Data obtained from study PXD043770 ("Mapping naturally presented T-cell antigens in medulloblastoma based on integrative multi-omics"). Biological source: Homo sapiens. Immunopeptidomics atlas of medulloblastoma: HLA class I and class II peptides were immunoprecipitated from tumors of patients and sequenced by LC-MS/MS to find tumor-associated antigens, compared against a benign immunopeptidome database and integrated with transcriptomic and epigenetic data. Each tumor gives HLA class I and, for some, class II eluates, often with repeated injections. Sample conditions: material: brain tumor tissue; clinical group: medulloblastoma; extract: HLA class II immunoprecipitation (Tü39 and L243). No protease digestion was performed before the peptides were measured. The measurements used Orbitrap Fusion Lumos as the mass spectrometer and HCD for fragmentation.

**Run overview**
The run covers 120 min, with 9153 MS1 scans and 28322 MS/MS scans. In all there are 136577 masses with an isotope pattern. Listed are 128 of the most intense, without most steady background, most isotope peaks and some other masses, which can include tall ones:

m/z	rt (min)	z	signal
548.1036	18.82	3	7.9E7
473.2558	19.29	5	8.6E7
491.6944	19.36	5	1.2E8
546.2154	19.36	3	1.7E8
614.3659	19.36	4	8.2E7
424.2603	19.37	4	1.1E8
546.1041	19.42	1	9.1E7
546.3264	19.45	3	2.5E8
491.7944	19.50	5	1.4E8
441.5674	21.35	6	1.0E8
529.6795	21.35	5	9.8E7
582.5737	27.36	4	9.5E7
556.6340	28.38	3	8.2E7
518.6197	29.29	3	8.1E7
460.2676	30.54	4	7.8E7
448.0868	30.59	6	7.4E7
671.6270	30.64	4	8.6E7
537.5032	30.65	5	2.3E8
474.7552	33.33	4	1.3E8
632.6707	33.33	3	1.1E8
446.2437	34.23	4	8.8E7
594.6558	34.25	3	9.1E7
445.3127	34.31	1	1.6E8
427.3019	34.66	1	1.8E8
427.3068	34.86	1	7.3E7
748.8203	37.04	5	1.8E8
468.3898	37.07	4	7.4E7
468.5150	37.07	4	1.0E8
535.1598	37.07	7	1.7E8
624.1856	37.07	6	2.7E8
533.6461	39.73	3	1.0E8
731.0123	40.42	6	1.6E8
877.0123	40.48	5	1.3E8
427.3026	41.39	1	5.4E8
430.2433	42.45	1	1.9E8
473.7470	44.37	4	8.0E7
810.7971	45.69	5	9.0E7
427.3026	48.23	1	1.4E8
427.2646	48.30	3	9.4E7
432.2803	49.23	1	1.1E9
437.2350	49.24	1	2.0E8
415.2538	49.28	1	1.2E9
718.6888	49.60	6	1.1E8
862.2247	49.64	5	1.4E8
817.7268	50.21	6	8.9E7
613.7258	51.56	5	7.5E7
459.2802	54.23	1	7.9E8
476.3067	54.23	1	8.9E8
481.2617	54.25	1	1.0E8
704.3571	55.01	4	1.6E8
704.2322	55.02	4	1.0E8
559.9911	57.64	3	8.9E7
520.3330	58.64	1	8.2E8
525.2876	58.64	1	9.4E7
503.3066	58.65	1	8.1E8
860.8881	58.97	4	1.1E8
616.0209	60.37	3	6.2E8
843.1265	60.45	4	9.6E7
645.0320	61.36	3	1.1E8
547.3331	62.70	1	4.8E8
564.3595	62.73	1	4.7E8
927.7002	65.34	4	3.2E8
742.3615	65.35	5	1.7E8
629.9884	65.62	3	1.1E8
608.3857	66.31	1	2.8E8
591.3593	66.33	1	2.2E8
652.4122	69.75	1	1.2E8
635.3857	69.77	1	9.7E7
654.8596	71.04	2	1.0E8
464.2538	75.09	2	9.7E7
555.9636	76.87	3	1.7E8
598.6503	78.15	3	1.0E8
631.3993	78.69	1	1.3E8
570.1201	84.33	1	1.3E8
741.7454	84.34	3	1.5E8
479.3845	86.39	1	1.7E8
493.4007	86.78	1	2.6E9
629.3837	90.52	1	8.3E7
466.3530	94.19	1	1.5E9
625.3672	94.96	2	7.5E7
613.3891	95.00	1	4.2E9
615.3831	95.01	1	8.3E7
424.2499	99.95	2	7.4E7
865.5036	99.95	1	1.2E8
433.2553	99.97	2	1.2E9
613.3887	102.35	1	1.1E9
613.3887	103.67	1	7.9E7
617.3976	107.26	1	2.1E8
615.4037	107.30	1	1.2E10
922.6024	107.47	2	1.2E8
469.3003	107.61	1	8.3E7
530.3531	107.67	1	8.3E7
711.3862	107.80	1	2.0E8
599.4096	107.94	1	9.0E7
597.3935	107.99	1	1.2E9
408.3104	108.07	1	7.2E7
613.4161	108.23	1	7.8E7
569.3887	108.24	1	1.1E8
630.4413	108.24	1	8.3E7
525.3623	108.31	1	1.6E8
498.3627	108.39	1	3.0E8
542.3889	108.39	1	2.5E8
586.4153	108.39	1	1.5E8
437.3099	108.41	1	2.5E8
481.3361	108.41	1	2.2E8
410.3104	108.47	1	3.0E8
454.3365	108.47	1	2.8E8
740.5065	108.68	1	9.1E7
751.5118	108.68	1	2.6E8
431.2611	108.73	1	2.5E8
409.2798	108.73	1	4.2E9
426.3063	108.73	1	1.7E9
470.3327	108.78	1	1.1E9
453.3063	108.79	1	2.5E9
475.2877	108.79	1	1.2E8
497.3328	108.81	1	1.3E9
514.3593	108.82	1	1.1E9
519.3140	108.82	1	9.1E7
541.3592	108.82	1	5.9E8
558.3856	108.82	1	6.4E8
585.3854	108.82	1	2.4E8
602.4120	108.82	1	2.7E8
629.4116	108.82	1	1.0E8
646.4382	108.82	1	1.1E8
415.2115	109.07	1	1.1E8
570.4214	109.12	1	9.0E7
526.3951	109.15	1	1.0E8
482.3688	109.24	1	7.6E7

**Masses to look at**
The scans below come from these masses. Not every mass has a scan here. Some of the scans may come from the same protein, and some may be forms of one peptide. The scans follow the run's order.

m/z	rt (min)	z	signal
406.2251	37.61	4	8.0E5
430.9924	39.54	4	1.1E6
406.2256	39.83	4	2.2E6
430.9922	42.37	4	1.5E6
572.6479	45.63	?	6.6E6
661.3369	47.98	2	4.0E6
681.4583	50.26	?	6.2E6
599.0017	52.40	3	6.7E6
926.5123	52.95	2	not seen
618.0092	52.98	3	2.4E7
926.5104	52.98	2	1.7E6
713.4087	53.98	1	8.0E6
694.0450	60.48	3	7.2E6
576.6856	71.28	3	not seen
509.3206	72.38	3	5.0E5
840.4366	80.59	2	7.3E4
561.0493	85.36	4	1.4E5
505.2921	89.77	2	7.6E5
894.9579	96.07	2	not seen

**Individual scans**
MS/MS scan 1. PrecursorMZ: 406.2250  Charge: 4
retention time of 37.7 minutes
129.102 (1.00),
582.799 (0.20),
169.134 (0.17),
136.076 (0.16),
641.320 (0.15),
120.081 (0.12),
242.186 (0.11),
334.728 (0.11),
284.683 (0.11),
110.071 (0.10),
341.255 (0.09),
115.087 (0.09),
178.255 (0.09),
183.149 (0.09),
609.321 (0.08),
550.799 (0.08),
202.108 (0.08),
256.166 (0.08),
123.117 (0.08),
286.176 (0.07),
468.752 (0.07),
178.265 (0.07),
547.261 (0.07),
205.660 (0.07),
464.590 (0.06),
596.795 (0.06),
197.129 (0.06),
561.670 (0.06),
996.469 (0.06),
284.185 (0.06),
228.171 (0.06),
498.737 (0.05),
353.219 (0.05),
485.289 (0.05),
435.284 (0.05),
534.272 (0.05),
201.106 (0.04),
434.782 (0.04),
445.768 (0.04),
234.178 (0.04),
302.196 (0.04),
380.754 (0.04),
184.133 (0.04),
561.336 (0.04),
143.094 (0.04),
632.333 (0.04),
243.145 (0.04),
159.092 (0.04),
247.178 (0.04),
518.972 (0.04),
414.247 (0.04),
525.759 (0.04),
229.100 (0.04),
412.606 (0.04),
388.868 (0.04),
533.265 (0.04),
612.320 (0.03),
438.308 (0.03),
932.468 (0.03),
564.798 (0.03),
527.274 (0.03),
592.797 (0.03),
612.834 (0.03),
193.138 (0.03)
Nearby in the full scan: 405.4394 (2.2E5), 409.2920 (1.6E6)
Marked peaks: [(286.176, "y3"), (353.219, "y6^2"), (527.274, "y9^2"), (592.797, "y10^2"), (641.320, "y11^2"), (242.186, "b2"), (341.255, "b3"), (438.308, "b4"), (609.321, "y11-CH4SO^2"), (136.076, "imm(Y)")]
Potential peptides:
1. IKVPMM(ox)NSKKYPVA (80%)
2. IKVPM(ox)MNSKKYPVA (10%)

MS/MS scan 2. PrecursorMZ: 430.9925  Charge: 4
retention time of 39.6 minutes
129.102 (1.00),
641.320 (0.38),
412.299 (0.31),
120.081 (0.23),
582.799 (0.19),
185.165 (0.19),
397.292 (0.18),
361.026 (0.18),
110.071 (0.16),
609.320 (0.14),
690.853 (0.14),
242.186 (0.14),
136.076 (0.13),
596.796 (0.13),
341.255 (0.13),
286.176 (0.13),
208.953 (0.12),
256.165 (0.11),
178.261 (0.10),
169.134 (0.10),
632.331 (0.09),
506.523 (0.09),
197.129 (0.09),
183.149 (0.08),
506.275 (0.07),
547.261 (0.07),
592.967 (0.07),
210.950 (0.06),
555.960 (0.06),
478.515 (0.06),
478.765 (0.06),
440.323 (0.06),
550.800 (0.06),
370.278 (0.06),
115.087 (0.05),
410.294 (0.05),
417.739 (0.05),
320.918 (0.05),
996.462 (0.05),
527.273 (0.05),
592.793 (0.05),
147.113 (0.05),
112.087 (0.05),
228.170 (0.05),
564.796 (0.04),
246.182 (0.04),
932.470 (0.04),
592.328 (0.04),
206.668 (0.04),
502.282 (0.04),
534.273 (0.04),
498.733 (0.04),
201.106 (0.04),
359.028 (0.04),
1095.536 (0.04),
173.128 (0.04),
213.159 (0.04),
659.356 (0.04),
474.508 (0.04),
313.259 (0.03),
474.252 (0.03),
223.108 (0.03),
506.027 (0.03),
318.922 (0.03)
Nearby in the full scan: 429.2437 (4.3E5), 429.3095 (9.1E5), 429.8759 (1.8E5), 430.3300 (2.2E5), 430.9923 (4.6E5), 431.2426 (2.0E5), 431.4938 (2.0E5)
Marked peaks: [(286.176, "y3"), (527.273, "y9^2"), (592.793, "y10^2"), (641.320, "y11^2"), (690.853, "y12^2"), (213.159, "b2"), (341.255, "b3"), (440.323, "b4"), (609.320, "y11-CH4SO^2"), (185.165, "a2"), (313.259, "a3"), (136.076, "imm(Y)")]
Potential peptides:
1. VIKVPMM(ox)NSKKYPVA (85%)
2. VIKVPM(ox)MNSKKYPVA (5%)

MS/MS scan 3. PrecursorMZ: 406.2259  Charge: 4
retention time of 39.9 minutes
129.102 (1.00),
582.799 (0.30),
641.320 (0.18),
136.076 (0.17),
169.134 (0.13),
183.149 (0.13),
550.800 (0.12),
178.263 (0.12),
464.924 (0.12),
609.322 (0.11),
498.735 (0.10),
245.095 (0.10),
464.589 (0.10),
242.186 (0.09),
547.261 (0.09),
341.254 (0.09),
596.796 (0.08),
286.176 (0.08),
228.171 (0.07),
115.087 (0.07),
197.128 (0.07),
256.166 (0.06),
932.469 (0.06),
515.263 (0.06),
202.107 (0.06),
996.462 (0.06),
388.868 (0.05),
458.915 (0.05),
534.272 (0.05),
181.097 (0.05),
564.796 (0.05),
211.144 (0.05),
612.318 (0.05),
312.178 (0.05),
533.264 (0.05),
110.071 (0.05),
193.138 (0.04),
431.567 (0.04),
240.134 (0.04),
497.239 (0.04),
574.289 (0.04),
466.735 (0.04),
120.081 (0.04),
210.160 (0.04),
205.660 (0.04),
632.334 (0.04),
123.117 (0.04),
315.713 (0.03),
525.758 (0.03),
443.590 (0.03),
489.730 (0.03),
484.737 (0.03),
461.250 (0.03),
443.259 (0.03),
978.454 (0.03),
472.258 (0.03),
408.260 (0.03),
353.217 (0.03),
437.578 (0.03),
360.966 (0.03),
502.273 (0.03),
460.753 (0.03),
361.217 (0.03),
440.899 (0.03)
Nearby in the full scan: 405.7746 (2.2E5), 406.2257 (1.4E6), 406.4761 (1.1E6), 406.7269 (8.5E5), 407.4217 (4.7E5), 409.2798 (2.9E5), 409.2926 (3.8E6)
Marked peaks: [(286.176, "y3"), (353.217, "y6^2"), (641.320, "y11^2"), (242.186, "b2"), (341.254, "b3"), (609.322, "y11-CH4SO^2"), (211.144, "b4-NH3^2"), (136.076, "imm(Y)")]
Potential peptides:
1. IKVPMM(ox)NSKKYPVA (45%)
2. IKVPM(ox)MNSKKYPVA (45%)

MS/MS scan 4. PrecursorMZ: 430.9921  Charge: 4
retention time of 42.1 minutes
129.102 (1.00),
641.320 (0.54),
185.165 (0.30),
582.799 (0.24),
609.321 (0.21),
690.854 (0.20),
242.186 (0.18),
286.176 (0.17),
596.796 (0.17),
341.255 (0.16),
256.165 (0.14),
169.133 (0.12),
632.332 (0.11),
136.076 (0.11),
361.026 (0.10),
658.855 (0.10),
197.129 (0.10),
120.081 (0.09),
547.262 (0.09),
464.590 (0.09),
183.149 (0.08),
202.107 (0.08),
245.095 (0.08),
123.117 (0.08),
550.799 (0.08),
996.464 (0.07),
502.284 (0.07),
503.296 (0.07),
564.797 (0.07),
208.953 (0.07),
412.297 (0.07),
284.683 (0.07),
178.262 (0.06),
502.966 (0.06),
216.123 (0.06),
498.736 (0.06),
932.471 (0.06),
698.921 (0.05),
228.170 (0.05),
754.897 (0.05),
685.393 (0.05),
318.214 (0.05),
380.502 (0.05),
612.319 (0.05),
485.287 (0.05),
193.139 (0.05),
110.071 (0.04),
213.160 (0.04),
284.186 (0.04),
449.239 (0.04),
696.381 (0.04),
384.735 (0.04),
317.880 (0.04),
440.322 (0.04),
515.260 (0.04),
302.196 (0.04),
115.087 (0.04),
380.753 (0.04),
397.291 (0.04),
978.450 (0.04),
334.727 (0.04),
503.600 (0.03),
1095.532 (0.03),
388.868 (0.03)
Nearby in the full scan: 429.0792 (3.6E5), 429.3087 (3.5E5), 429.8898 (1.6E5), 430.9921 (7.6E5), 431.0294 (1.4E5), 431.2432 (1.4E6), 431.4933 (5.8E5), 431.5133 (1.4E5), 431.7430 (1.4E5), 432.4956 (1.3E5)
Marked peaks: [(286.176, "y3"), (449.239, "y4"), (641.320, "y11^2"), (690.854, "y12^2"), (754.897, "y13^2"), (503.600, "y13^3"), (213.160, "b2"), (341.255, "b3"), (440.322, "b4"), (609.321, "y11-CH4SO^2"), (658.855, "y12-CH4SO^2"), (185.165, "a2"), (136.076, "imm(Y)")]
Potential peptides:
1. VIKVPMM(ox)NSKKYPVA (45%)
2. VIKVPM(ox)MNSKKYPVA (45%)

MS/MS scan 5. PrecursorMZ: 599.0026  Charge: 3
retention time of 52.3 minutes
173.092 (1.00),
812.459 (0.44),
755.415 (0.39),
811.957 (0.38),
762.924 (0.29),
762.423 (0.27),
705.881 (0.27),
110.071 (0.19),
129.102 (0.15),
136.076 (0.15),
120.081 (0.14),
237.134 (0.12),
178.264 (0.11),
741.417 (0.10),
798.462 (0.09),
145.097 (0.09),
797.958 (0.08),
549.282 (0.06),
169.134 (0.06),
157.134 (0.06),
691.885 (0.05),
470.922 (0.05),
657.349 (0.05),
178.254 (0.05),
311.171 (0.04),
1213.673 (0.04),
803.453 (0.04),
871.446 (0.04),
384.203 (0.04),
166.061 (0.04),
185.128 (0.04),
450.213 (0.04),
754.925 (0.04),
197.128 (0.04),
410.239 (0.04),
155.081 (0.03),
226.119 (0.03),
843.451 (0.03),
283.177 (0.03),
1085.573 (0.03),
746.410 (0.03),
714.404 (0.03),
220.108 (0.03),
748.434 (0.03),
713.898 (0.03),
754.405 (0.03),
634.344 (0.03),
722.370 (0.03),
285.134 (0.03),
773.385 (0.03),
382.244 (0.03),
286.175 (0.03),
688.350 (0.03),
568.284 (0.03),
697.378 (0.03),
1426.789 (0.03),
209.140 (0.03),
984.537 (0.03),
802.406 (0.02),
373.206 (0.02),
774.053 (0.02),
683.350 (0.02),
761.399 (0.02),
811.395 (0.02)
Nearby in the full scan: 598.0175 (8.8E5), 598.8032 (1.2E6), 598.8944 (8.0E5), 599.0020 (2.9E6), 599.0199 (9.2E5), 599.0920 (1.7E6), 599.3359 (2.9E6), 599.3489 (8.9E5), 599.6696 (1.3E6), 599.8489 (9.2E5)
Marked peaks: [(173.092, "y2"), (286.175, "y3"), (843.451, "y8"), (197.128, "b2"), (311.171, "b4"), (410.239, "b5"), (705.881, "b14^2"), (755.415, "b15^2"), (811.957, "b16^2"), (155.081, "y2-H2O"), (762.423, "y15-H2O^2"), (746.410, "b15-H2O^2"), (169.134, "a2"), (283.177, "a4"), (382.244, "a5"), (762.924, "y15-H2O^2+i"), (812.459, "b16^2+i")]
Potential peptides:
1. VPGGVKTIEANGRMVIPG (90%)

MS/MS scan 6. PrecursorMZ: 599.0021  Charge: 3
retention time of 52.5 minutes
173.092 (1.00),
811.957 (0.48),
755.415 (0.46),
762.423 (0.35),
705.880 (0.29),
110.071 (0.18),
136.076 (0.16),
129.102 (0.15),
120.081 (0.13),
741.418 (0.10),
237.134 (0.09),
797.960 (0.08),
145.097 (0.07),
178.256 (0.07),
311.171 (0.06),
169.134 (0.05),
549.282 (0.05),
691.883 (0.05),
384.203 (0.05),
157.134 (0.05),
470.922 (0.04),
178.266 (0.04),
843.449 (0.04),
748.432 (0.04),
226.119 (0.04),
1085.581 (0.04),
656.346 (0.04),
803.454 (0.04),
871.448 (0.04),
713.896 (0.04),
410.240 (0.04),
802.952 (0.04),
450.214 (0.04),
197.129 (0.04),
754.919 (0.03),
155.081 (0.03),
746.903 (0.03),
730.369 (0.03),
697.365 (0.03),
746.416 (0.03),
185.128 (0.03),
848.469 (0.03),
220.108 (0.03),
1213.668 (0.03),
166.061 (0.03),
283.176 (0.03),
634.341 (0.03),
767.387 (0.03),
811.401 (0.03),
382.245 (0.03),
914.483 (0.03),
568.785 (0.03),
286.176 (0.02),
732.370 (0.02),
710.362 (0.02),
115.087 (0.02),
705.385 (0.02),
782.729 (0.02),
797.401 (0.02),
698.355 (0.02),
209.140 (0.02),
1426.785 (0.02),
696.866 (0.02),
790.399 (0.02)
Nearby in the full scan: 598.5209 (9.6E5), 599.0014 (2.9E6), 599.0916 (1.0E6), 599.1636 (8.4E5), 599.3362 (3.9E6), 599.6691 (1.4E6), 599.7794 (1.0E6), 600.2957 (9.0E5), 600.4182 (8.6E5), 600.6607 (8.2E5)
The same precursor as scan 5 and at about the same time. Recurring here: that scan's b4, b5, b14^2, b15^2, b16^2, y2, y3 and y8.
Marked peaks: [(173.092, "y2"), (286.176, "y3"), (843.449, "y8"), (914.483, "y9"), (848.469, "y17^2"), (197.129, "b2"), (311.171, "b4"), (410.240, "b5"), (705.880, "b14^2"), (755.415, "b15^2"), (811.957, "b16^2"), (155.081, "y2-H2O"), (762.423, "y15-H2O^2"), (697.365, "b14-NH3^2"), (746.416, "b15-H2O^2"), (746.903, "b15-NH3^2"), (802.952, "b16-H2O^2"), (169.134, "a2"), (283.176, "a4"), (382.245, "a5"), (803.454, "b16-H2O^2+i")]
Potential peptides:
1. VPGGVKTIEANGRMVIPG (99%)

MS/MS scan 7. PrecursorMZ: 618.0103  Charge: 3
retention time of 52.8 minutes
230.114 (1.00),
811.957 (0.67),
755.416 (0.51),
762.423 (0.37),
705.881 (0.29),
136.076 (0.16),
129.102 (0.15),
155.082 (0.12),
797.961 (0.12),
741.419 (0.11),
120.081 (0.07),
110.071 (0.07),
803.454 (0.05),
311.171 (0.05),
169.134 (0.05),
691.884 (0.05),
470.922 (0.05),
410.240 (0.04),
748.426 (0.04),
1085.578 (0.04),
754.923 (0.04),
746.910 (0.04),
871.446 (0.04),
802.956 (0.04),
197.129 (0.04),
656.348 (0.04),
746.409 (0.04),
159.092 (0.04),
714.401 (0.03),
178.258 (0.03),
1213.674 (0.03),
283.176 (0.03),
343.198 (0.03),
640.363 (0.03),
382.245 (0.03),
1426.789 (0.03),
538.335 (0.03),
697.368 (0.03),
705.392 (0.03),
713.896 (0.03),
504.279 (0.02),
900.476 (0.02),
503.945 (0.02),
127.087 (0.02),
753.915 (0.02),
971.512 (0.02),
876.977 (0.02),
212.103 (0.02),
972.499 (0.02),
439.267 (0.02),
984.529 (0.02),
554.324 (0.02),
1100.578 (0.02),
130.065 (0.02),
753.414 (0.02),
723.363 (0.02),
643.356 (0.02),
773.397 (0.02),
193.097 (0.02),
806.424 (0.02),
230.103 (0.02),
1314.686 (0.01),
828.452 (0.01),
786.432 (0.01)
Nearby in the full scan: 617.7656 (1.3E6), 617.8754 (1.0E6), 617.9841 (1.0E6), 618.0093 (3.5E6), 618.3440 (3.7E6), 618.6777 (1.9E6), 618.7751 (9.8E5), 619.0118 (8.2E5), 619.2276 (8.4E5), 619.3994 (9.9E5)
Relative to scan 5, the neutral mass is about 57.02 Da heavier. Recurring here: that scan's b2, b4, b5, b14^2, b15^2 and b16^2. Moved by the same mass: scan 5's y2 to 230.114 (y3 here), y3 to 343.198 (y4 here), y8 to 900.476 (y9 here).
Marked peaks: [(230.114, "y3"), (343.198, "y4"), (786.432, "y8"), (900.476, "y9"), (971.512, "y10"), (1314.686, "y13"), (828.452, "y17^2"), (876.977, "y18^2"), (197.129, "b2"), (311.171, "b4"), (410.240, "b5"), (538.335, "b6"), (640.363, "b13^2"), (705.881, "b14^2"), (755.416, "b15^2"), (811.957, "b16^2"), (212.103, "y3-H2O"), (762.423, "y15-H2O^2"), (697.368, "b14-NH3^2"), (746.409, "b15-H2O^2"), (802.956, "b16-H2O^2"), (169.134, "a2"), (283.176, "a4"), (382.245, "a5"), (127.087, "int. PG-CO"), (155.082, "int. PG"), (439.267, "int. PGGVK"), (746.910, "b15-H2O^2+i"), (803.454, "b16-H2O^2+i")]
Potential peptides:
1. VPGGVKTIEANGRMVIPGG (99%)

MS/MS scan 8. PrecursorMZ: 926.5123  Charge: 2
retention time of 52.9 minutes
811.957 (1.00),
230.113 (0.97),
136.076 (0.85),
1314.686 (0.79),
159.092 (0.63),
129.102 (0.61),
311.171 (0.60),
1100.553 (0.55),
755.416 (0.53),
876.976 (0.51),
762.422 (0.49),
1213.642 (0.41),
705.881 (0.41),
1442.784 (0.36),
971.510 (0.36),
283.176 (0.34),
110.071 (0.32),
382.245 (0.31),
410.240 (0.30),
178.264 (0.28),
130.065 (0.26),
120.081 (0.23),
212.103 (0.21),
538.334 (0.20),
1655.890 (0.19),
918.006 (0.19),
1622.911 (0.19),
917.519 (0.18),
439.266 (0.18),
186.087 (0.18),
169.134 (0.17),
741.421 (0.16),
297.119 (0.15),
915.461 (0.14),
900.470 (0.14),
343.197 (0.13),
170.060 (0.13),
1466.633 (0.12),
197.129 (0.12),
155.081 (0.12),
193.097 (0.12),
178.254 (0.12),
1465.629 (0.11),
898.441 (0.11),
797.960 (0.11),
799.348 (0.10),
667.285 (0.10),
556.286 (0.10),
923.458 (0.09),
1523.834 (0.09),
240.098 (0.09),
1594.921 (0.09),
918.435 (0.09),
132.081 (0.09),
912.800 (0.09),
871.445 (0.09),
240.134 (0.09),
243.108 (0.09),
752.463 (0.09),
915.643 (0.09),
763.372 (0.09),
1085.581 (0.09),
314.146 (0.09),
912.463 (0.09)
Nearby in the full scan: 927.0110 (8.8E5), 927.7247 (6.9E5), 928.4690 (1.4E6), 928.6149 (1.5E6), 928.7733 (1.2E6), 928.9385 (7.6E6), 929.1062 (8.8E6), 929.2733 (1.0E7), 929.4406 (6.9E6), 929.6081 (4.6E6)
Same neutral mass as scan 7, at another charge and at about the same time. Recurring here: scan 7's b15^2, b16^2, y3, y4, y9, y10, y13 and y18^2.
Marked peaks: [(230.113, "y3"), (343.197, "y4"), (900.470, "y9"), (971.510, "y10"), (1100.553, "y11"), (1213.642, "y12"), (1314.686, "y13"), (1442.784, "y14"), (1655.890, "y17"), (876.976, "y18^2"), (197.129, "b2"), (311.171, "b4"), (410.240, "b5"), (538.334, "b6"), (752.463, "b8"), (705.881, "b14^2"), (755.416, "b15^2"), (1622.911, "b16"), (811.957, "b16^2"), (212.103, "y3-H2O"), (1523.834, "y15-H2O"), (762.422, "y15-H2O^2"), (169.134, "a2"), (283.176, "a4"), (382.245, "a5"), (1594.921, "a16"), (155.081, "int. PG"), (186.087, "int. AN"), (243.108, "int. ANG"), (439.266, "int. PGGVK")]
Potential peptides:
1. VPGGVKTIEANGRMVIPGG (99%)

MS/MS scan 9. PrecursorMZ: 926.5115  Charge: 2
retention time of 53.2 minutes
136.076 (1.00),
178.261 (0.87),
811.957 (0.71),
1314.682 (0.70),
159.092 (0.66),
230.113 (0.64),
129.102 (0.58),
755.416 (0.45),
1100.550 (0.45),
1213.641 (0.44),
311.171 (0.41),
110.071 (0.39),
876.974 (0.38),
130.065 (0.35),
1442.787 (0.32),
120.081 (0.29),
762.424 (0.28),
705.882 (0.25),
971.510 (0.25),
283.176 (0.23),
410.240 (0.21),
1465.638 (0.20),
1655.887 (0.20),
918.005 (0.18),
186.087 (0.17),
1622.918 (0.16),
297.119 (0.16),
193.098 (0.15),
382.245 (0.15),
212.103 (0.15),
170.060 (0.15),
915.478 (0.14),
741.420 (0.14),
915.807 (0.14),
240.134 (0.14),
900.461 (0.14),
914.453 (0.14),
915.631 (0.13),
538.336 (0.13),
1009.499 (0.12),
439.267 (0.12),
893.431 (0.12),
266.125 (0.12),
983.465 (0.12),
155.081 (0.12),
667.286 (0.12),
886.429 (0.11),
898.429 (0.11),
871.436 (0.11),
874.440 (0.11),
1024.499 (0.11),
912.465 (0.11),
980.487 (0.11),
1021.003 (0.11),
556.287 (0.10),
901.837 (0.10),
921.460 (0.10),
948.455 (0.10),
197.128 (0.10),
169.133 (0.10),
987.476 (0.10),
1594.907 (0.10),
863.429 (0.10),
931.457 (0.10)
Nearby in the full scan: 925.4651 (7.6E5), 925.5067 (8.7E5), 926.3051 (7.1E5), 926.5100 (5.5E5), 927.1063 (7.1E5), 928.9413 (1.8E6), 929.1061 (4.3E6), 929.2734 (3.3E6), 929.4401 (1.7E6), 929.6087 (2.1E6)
Same neutral mass as scan 7, at another charge and at about the same time. The peaks in common include scan 7's b6, b14^2, b15^2, b16^2, y3, y10, y13 and y18^2.
Marked peaks: [(230.113, "y3"), (971.510, "y10"), (1100.550, "y11"), (1213.641, "y12"), (1314.682, "y13"), (1442.787, "y14"), (1655.887, "y17"), (876.974, "y18^2"), (197.128, "b2"), (311.171, "b4"), (410.240, "b5"), (538.336, "b6"), (705.882, "b14^2"), (755.416, "b15^2"), (1622.918, "b16"), (811.957, "b16^2"), (212.103, "y3-H2O"), (762.424, "y15-H2O^2"), (169.133, "a2"), (283.176, "a4"), (382.245, "a5"), (1594.907, "a16"), (918.005, "precursor-NH3^2"), (155.081, "int. PG"), (186.087, "int. AN"), (439.267, "int. PGGVK")]
Potential peptides:
1. VPGGVKTIEANGRMVIPGG (99%)

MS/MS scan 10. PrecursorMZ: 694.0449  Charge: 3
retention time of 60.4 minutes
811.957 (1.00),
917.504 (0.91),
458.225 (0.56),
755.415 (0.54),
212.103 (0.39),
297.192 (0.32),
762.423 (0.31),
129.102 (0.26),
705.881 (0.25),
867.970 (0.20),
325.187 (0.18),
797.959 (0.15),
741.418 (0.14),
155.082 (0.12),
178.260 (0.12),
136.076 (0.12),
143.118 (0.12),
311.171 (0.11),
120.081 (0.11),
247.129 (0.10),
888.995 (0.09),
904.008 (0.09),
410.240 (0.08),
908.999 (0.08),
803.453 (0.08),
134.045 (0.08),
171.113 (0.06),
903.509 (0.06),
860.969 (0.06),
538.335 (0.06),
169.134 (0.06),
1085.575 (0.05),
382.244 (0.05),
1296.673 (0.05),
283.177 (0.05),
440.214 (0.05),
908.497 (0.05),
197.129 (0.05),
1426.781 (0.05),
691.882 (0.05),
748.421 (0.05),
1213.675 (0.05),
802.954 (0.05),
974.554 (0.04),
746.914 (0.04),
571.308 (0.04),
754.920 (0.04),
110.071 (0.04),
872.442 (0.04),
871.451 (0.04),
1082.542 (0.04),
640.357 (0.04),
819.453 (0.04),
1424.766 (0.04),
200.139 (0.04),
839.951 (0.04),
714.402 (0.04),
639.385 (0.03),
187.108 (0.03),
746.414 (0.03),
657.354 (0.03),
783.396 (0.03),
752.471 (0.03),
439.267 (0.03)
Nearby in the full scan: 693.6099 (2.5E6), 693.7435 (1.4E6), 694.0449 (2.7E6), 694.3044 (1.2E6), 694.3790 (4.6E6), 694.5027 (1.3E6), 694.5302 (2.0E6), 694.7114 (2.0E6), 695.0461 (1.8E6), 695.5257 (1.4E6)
Against scan 8, the neutral mass is about 228.10 Da heavier. The peaks in common include scan 8's b2, b4, b5, b6, b8, b14^2, b15^2 and b16^2. Shifted by that mass: scan 8's y3 to 458.225 (y5 here), y4 to 571.308 (y6 here).
Marked peaks: [(134.045, "y1"), (247.129, "y2"), (458.225, "y5"), (571.308, "y6"), (197.129, "b2"), (311.171, "b4"), (410.240, "b5"), (538.335, "b6"), (639.385, "b7"), (752.471, "b8"), (640.357, "b13^2"), (705.881, "b14^2"), (755.415, "b15^2"), (811.957, "b16^2"), (888.995, "b18^2"), (917.504, "b19^2"), (440.214, "y5-H2O"), (746.414, "b15-H2O^2"), (802.954, "b16-H2O^2"), (908.497, "b19-H2O^2"), (908.999, "b19-NH3^2"), (169.134, "a2"), (283.177, "a4"), (382.244, "a5"), (143.118, "int. GI-CO"), (155.082, "int. PG"), (171.113, "int. GI"), (212.103, "int. PGG"), (325.187, "int. IPGG"), (439.267, "int. PGGVK"), (746.914, "b15-H2O^2+i"), (803.453, "b16-H2O^2+i")]
Potential peptides:
1. VPGGVKTIEANGRMVIPGGID (98%)

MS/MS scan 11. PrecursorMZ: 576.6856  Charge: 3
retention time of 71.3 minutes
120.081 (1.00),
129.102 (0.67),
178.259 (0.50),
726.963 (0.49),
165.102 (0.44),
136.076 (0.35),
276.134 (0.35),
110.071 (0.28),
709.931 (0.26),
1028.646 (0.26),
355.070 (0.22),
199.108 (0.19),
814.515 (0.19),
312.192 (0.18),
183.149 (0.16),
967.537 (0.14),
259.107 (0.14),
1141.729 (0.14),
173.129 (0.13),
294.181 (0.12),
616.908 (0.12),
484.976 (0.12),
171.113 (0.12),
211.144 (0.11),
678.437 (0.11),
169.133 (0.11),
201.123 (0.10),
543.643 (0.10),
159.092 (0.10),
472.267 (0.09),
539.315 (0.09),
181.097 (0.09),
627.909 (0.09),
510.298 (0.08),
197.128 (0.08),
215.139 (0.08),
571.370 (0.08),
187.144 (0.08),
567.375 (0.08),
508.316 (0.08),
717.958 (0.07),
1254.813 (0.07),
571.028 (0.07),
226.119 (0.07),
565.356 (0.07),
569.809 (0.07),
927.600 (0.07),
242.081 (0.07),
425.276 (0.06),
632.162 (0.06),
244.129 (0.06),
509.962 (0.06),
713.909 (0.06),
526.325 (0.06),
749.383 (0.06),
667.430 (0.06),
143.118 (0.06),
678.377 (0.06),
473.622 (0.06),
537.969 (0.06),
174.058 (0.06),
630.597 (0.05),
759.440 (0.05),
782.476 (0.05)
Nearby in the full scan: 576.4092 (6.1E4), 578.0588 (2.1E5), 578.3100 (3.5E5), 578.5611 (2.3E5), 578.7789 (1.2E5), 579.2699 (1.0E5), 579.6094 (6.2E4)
Marked peaks: [(814.515, "y7"), (927.600, "y8"), (1028.646, "y9"), (1141.729, "y10"), (571.370, "y10^2"), (1254.813, "y11"), (627.909, "y11^2"), (678.437, "y12^2"), (726.963, "y13^2"), (484.976, "y13^3"), (276.134, "b2"), (717.958, "y13-H2O^2"), (782.476, "y14-NH3^2"), (259.107, "b2-NH3"), (294.181, "int. PTL-H2O"), (312.192, "int. PTL"), (425.276, "int. PTLL"), (526.325, "int. PTLLT"), (120.081, "imm(F)")]
Potential peptides:
1. FQPTLLTLPRIKVTT (99%)

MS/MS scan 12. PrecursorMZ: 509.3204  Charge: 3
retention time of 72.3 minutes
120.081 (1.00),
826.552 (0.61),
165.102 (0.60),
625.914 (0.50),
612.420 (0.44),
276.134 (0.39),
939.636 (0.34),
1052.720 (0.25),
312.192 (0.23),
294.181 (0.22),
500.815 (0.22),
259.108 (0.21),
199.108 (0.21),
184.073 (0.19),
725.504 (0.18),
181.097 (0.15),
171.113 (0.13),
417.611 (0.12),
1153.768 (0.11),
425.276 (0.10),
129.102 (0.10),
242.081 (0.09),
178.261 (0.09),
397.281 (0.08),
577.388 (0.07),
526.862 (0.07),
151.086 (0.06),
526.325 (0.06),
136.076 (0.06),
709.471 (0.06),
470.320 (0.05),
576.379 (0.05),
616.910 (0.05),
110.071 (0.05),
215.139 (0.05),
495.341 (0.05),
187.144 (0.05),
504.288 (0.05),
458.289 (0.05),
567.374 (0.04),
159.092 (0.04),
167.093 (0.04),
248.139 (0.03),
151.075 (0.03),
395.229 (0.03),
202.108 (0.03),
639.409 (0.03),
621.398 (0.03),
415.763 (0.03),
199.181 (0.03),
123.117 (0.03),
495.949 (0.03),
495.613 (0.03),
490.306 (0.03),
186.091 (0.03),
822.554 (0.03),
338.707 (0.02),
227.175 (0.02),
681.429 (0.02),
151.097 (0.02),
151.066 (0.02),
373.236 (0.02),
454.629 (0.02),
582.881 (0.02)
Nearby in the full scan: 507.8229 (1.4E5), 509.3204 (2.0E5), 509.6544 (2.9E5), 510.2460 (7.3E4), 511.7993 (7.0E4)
Against scan 11, the neutral mass is about 202.10 Da lighter. The peaks in common include that scan's b2. Moved by the same mass, divided by the ion's charge: scan 11's y7 to 612.420 (y5 here), y8 to 725.504 (y6 here), y9 to 826.552 (y7 here), y10 to 939.636 (y8 here), y10^2 to 470.320 (y8^2 here).
Marked peaks: [(612.420, "y5"), (725.504, "y6"), (826.552, "y7"), (939.636, "y8"), (470.320, "y8^2"), (1052.720, "y9"), (526.862, "y9^2"), (1153.768, "y10"), (577.388, "y10^2"), (625.914, "y11^2"), (417.611, "y11^3"), (276.134, "b2"), (616.910, "y11-H2O^2"), (681.429, "y12-NH3^2"), (259.108, "b2-NH3"), (248.139, "a2"), (171.113, "int. PT-CO"), (181.097, "int. PT-H2O"), (187.144, "int. TL-CO"), (199.108, "int. PT"), (199.181, "int. LL-CO"), (215.139, "int. TL"), (227.175, "int. LL"), (294.181, "int. PTL-H2O"), (312.192, "int. PTL"), (425.276, "int. PTLL"), (495.341, "int. PRIK"), (526.325, "int. PTLLT"), (639.409, "int. PTLLTL"), (120.081, "imm(F)")]
Potential peptides:
1. FQPTLLTLPRIKV (99%)

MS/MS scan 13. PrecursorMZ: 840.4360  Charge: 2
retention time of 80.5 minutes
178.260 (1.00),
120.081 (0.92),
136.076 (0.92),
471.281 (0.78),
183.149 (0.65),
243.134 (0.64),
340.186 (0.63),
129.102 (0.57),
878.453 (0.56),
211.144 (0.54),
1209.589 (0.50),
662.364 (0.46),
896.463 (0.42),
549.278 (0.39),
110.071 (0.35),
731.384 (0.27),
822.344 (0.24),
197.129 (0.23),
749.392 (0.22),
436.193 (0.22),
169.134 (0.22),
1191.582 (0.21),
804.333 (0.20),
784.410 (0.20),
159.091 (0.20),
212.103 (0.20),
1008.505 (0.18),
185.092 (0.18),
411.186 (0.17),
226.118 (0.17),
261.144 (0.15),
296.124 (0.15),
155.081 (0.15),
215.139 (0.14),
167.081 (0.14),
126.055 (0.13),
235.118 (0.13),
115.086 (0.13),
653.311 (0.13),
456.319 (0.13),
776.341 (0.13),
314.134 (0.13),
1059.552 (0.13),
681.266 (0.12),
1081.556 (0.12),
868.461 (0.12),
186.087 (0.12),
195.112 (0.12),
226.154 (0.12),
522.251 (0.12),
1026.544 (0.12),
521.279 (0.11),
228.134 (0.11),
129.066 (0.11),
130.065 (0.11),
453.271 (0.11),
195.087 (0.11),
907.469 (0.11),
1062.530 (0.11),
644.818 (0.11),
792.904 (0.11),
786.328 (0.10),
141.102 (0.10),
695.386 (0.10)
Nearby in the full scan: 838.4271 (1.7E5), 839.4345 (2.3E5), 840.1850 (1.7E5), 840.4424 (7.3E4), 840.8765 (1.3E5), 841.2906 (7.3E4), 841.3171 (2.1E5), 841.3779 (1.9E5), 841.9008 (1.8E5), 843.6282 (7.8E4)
Marked peaks: [(261.144, "y2"), (471.281, "y4"), (784.410, "y7"), (436.193, "b4"), (549.278, "b5"), (662.364, "b6"), (749.392, "b7"), (896.463, "b8"), (1209.589, "b11"), (243.134, "y2-H2O"), (453.271, "y4-H2O"), (731.384, "b7-H2O"), (878.453, "b8-H2O"), (1062.530, "b10-H2O"), (1191.582, "b11-H2O"), (644.818, "b12-H2O^2"), (521.279, "a5"), (868.461, "a8"), (296.124, "int. PSE-H2O"), (314.134, "int. PSE"), (340.186, "int. EPL"), (411.186, "int. PSEP"), (653.311, "int. PSEPLE"), (695.386, "int. PHLLSF"), (110.071, "imm(H)"), (120.081, "imm(F)")]
Potential peptides:
1. SNPHLLSFPSEPLEL (99%)

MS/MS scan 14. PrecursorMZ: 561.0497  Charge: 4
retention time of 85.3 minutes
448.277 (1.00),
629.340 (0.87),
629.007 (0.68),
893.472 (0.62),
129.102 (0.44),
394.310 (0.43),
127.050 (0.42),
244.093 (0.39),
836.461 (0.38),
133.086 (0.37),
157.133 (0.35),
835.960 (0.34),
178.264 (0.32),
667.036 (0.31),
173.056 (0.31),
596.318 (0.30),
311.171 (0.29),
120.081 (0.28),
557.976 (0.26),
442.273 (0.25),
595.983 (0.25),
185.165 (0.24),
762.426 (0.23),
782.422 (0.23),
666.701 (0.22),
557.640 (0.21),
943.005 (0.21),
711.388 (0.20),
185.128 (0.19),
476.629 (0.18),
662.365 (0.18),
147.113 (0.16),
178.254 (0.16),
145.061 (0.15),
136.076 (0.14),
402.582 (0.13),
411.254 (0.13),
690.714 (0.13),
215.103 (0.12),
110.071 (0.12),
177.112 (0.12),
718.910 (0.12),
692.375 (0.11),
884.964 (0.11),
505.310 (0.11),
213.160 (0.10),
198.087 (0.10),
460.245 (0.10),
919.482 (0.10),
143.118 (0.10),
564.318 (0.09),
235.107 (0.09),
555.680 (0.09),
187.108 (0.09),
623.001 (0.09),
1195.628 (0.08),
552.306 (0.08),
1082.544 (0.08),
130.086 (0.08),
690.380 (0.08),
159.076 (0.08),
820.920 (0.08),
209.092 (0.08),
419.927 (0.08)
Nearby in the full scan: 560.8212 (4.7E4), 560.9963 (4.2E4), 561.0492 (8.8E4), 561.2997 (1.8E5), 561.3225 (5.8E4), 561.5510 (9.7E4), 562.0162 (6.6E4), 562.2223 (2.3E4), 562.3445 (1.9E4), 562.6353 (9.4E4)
Marked peaks: [(147.113, "y1"), (564.318, "y5"), (711.388, "y6"), (782.422, "y7"), (919.482, "y8"), (460.245, "y8^2"), (1082.544, "y9"), (1195.628, "y10"), (662.365, "y11^2"), (718.910, "y12^2"), (762.426, "y13^2"), (835.960, "y14^2"), (557.640, "y14^3"), (893.472, "y15^2"), (595.983, "y15^3"), (943.005, "y16^2"), (629.007, "y16^3"), (666.701, "y17^3"), (690.380, "y18^3"), (173.056, "b2"), (244.093, "b3"), (129.102, "y1-H2O"), (130.086, "y1-NH3"), (884.964, "y15-NH3^2"), (145.061, "a2"), (110.071, "imm(H)"), (120.081, "imm(F)"), (136.076, "imm(Y)"), (557.976, "y14^3+i"), (596.318, "y15^3+i"), (629.340, "y16^3+i"), (667.036, "y17^3+i"), (690.714, "y18^3+i"), (836.461, "y14^2+i")]
Potential peptides:
1. GDALVDFSLKLYHAFSAMKK (99%)

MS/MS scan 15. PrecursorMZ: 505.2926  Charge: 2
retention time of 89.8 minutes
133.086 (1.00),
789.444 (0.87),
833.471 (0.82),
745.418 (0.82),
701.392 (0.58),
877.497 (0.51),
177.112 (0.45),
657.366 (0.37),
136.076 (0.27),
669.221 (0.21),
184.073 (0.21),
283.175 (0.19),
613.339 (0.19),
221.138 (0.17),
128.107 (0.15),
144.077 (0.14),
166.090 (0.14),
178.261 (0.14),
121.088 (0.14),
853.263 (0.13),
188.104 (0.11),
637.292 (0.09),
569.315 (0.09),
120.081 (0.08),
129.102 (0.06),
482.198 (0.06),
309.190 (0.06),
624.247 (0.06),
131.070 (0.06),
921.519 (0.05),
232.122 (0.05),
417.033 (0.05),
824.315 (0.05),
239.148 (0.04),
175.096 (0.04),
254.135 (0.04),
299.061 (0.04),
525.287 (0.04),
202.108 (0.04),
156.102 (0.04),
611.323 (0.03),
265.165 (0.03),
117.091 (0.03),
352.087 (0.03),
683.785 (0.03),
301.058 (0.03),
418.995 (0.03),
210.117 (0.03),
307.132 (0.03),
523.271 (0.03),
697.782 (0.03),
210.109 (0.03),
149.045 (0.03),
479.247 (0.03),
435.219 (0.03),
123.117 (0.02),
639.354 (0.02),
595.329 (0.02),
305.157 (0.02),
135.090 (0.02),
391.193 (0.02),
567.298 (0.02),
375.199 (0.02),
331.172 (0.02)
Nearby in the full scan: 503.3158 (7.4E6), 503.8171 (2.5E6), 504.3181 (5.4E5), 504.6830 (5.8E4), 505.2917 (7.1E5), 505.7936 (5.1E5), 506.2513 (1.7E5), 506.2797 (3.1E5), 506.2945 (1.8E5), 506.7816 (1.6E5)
Marked peaks: no assignments
Potential peptides: no reliable match

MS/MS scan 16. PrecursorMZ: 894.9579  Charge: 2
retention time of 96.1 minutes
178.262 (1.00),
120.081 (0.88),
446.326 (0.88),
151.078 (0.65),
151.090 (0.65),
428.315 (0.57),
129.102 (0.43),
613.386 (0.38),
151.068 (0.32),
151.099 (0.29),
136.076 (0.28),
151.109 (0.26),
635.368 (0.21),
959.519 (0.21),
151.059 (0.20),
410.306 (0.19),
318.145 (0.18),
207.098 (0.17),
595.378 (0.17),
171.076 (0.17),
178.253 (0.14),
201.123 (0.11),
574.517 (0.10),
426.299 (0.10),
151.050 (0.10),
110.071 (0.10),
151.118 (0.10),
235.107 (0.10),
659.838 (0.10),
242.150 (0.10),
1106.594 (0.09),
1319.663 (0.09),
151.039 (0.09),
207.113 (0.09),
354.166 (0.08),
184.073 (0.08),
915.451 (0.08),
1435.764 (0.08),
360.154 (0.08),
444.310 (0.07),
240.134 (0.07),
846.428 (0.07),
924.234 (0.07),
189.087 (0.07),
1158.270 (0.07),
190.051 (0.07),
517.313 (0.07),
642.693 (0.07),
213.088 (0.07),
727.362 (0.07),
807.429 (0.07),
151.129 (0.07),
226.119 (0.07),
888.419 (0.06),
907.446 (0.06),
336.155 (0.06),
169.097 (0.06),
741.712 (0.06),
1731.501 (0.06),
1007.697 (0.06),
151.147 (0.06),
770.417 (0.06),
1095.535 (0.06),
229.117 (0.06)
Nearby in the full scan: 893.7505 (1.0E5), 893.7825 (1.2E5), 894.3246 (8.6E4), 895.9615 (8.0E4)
Marked peaks: [(207.098, "y2"), (354.166, "y3"), (242.150, "b2"), (517.313, "b4"), (846.428, "b7"), (959.519, "b8"), (1106.594, "b9"), (189.087, "y2-H2O"), (336.155, "y3-H2O"), (1319.663, "b11-NH3"), (659.838, "b11-H2O^2"), (120.081, "imm(F)")]
Potential peptides:
1. LQKFVDDLFETVFST (99%)

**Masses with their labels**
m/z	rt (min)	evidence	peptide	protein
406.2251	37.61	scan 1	IKVPMM(ox)NSKKYPVA (site uncertain)	SERPING1
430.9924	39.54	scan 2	VIKVPMM(ox)NSKKYPVA (site uncertain)	SERPING1
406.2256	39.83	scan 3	IKVPMM(ox)NSKKYPVA (site uncertain)	SERPING1
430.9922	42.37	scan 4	VIKVPMM(ox)NSKKYPVA (site uncertain)	SERPING1
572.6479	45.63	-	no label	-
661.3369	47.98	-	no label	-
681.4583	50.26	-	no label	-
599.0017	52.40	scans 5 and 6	VPGGVKTIEANGRMVIPG	CRMP1
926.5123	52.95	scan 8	VPGGVKTIEANGRMVIPGG	CRMP1
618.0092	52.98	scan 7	VPGGVKTIEANGRMVIPGG	CRMP1
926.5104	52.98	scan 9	VPGGVKTIEANGRMVIPGG	CRMP1
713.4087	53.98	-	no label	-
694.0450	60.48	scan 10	VPGGVKTIEANGRMVIPGGID	CRMP1
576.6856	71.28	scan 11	FQPTLLTLPRIKVTT	SERPING1
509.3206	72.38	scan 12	FQPTLLTLPRIKV	SERPING1
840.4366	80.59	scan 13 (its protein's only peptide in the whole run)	SNPHLLSFPSEPLEL	LILRA6 (rests on one peptide)
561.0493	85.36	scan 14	GDALVDFSLKLYHAFSAMKK	SERPING1
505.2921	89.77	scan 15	no label	-
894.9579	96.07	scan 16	LQKFVDDLFETVFST	PLXNA3

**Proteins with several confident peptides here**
- Scans 1, 2, 3, 4, 11, 12 and 14: 5 peptides of Plasma protease C1 inhibitor (SERPING1, P05155). These scans cover residues 143-162, 319-333 and 391-405 of its 500 residues.
- Scans 5, 6, 7, 8, 9 and 10: 3 peptides of Dihydropyrimidinase-related protein 1 (CRMP1, Q14194). These scans cover residues 51-71 of its 572 residues.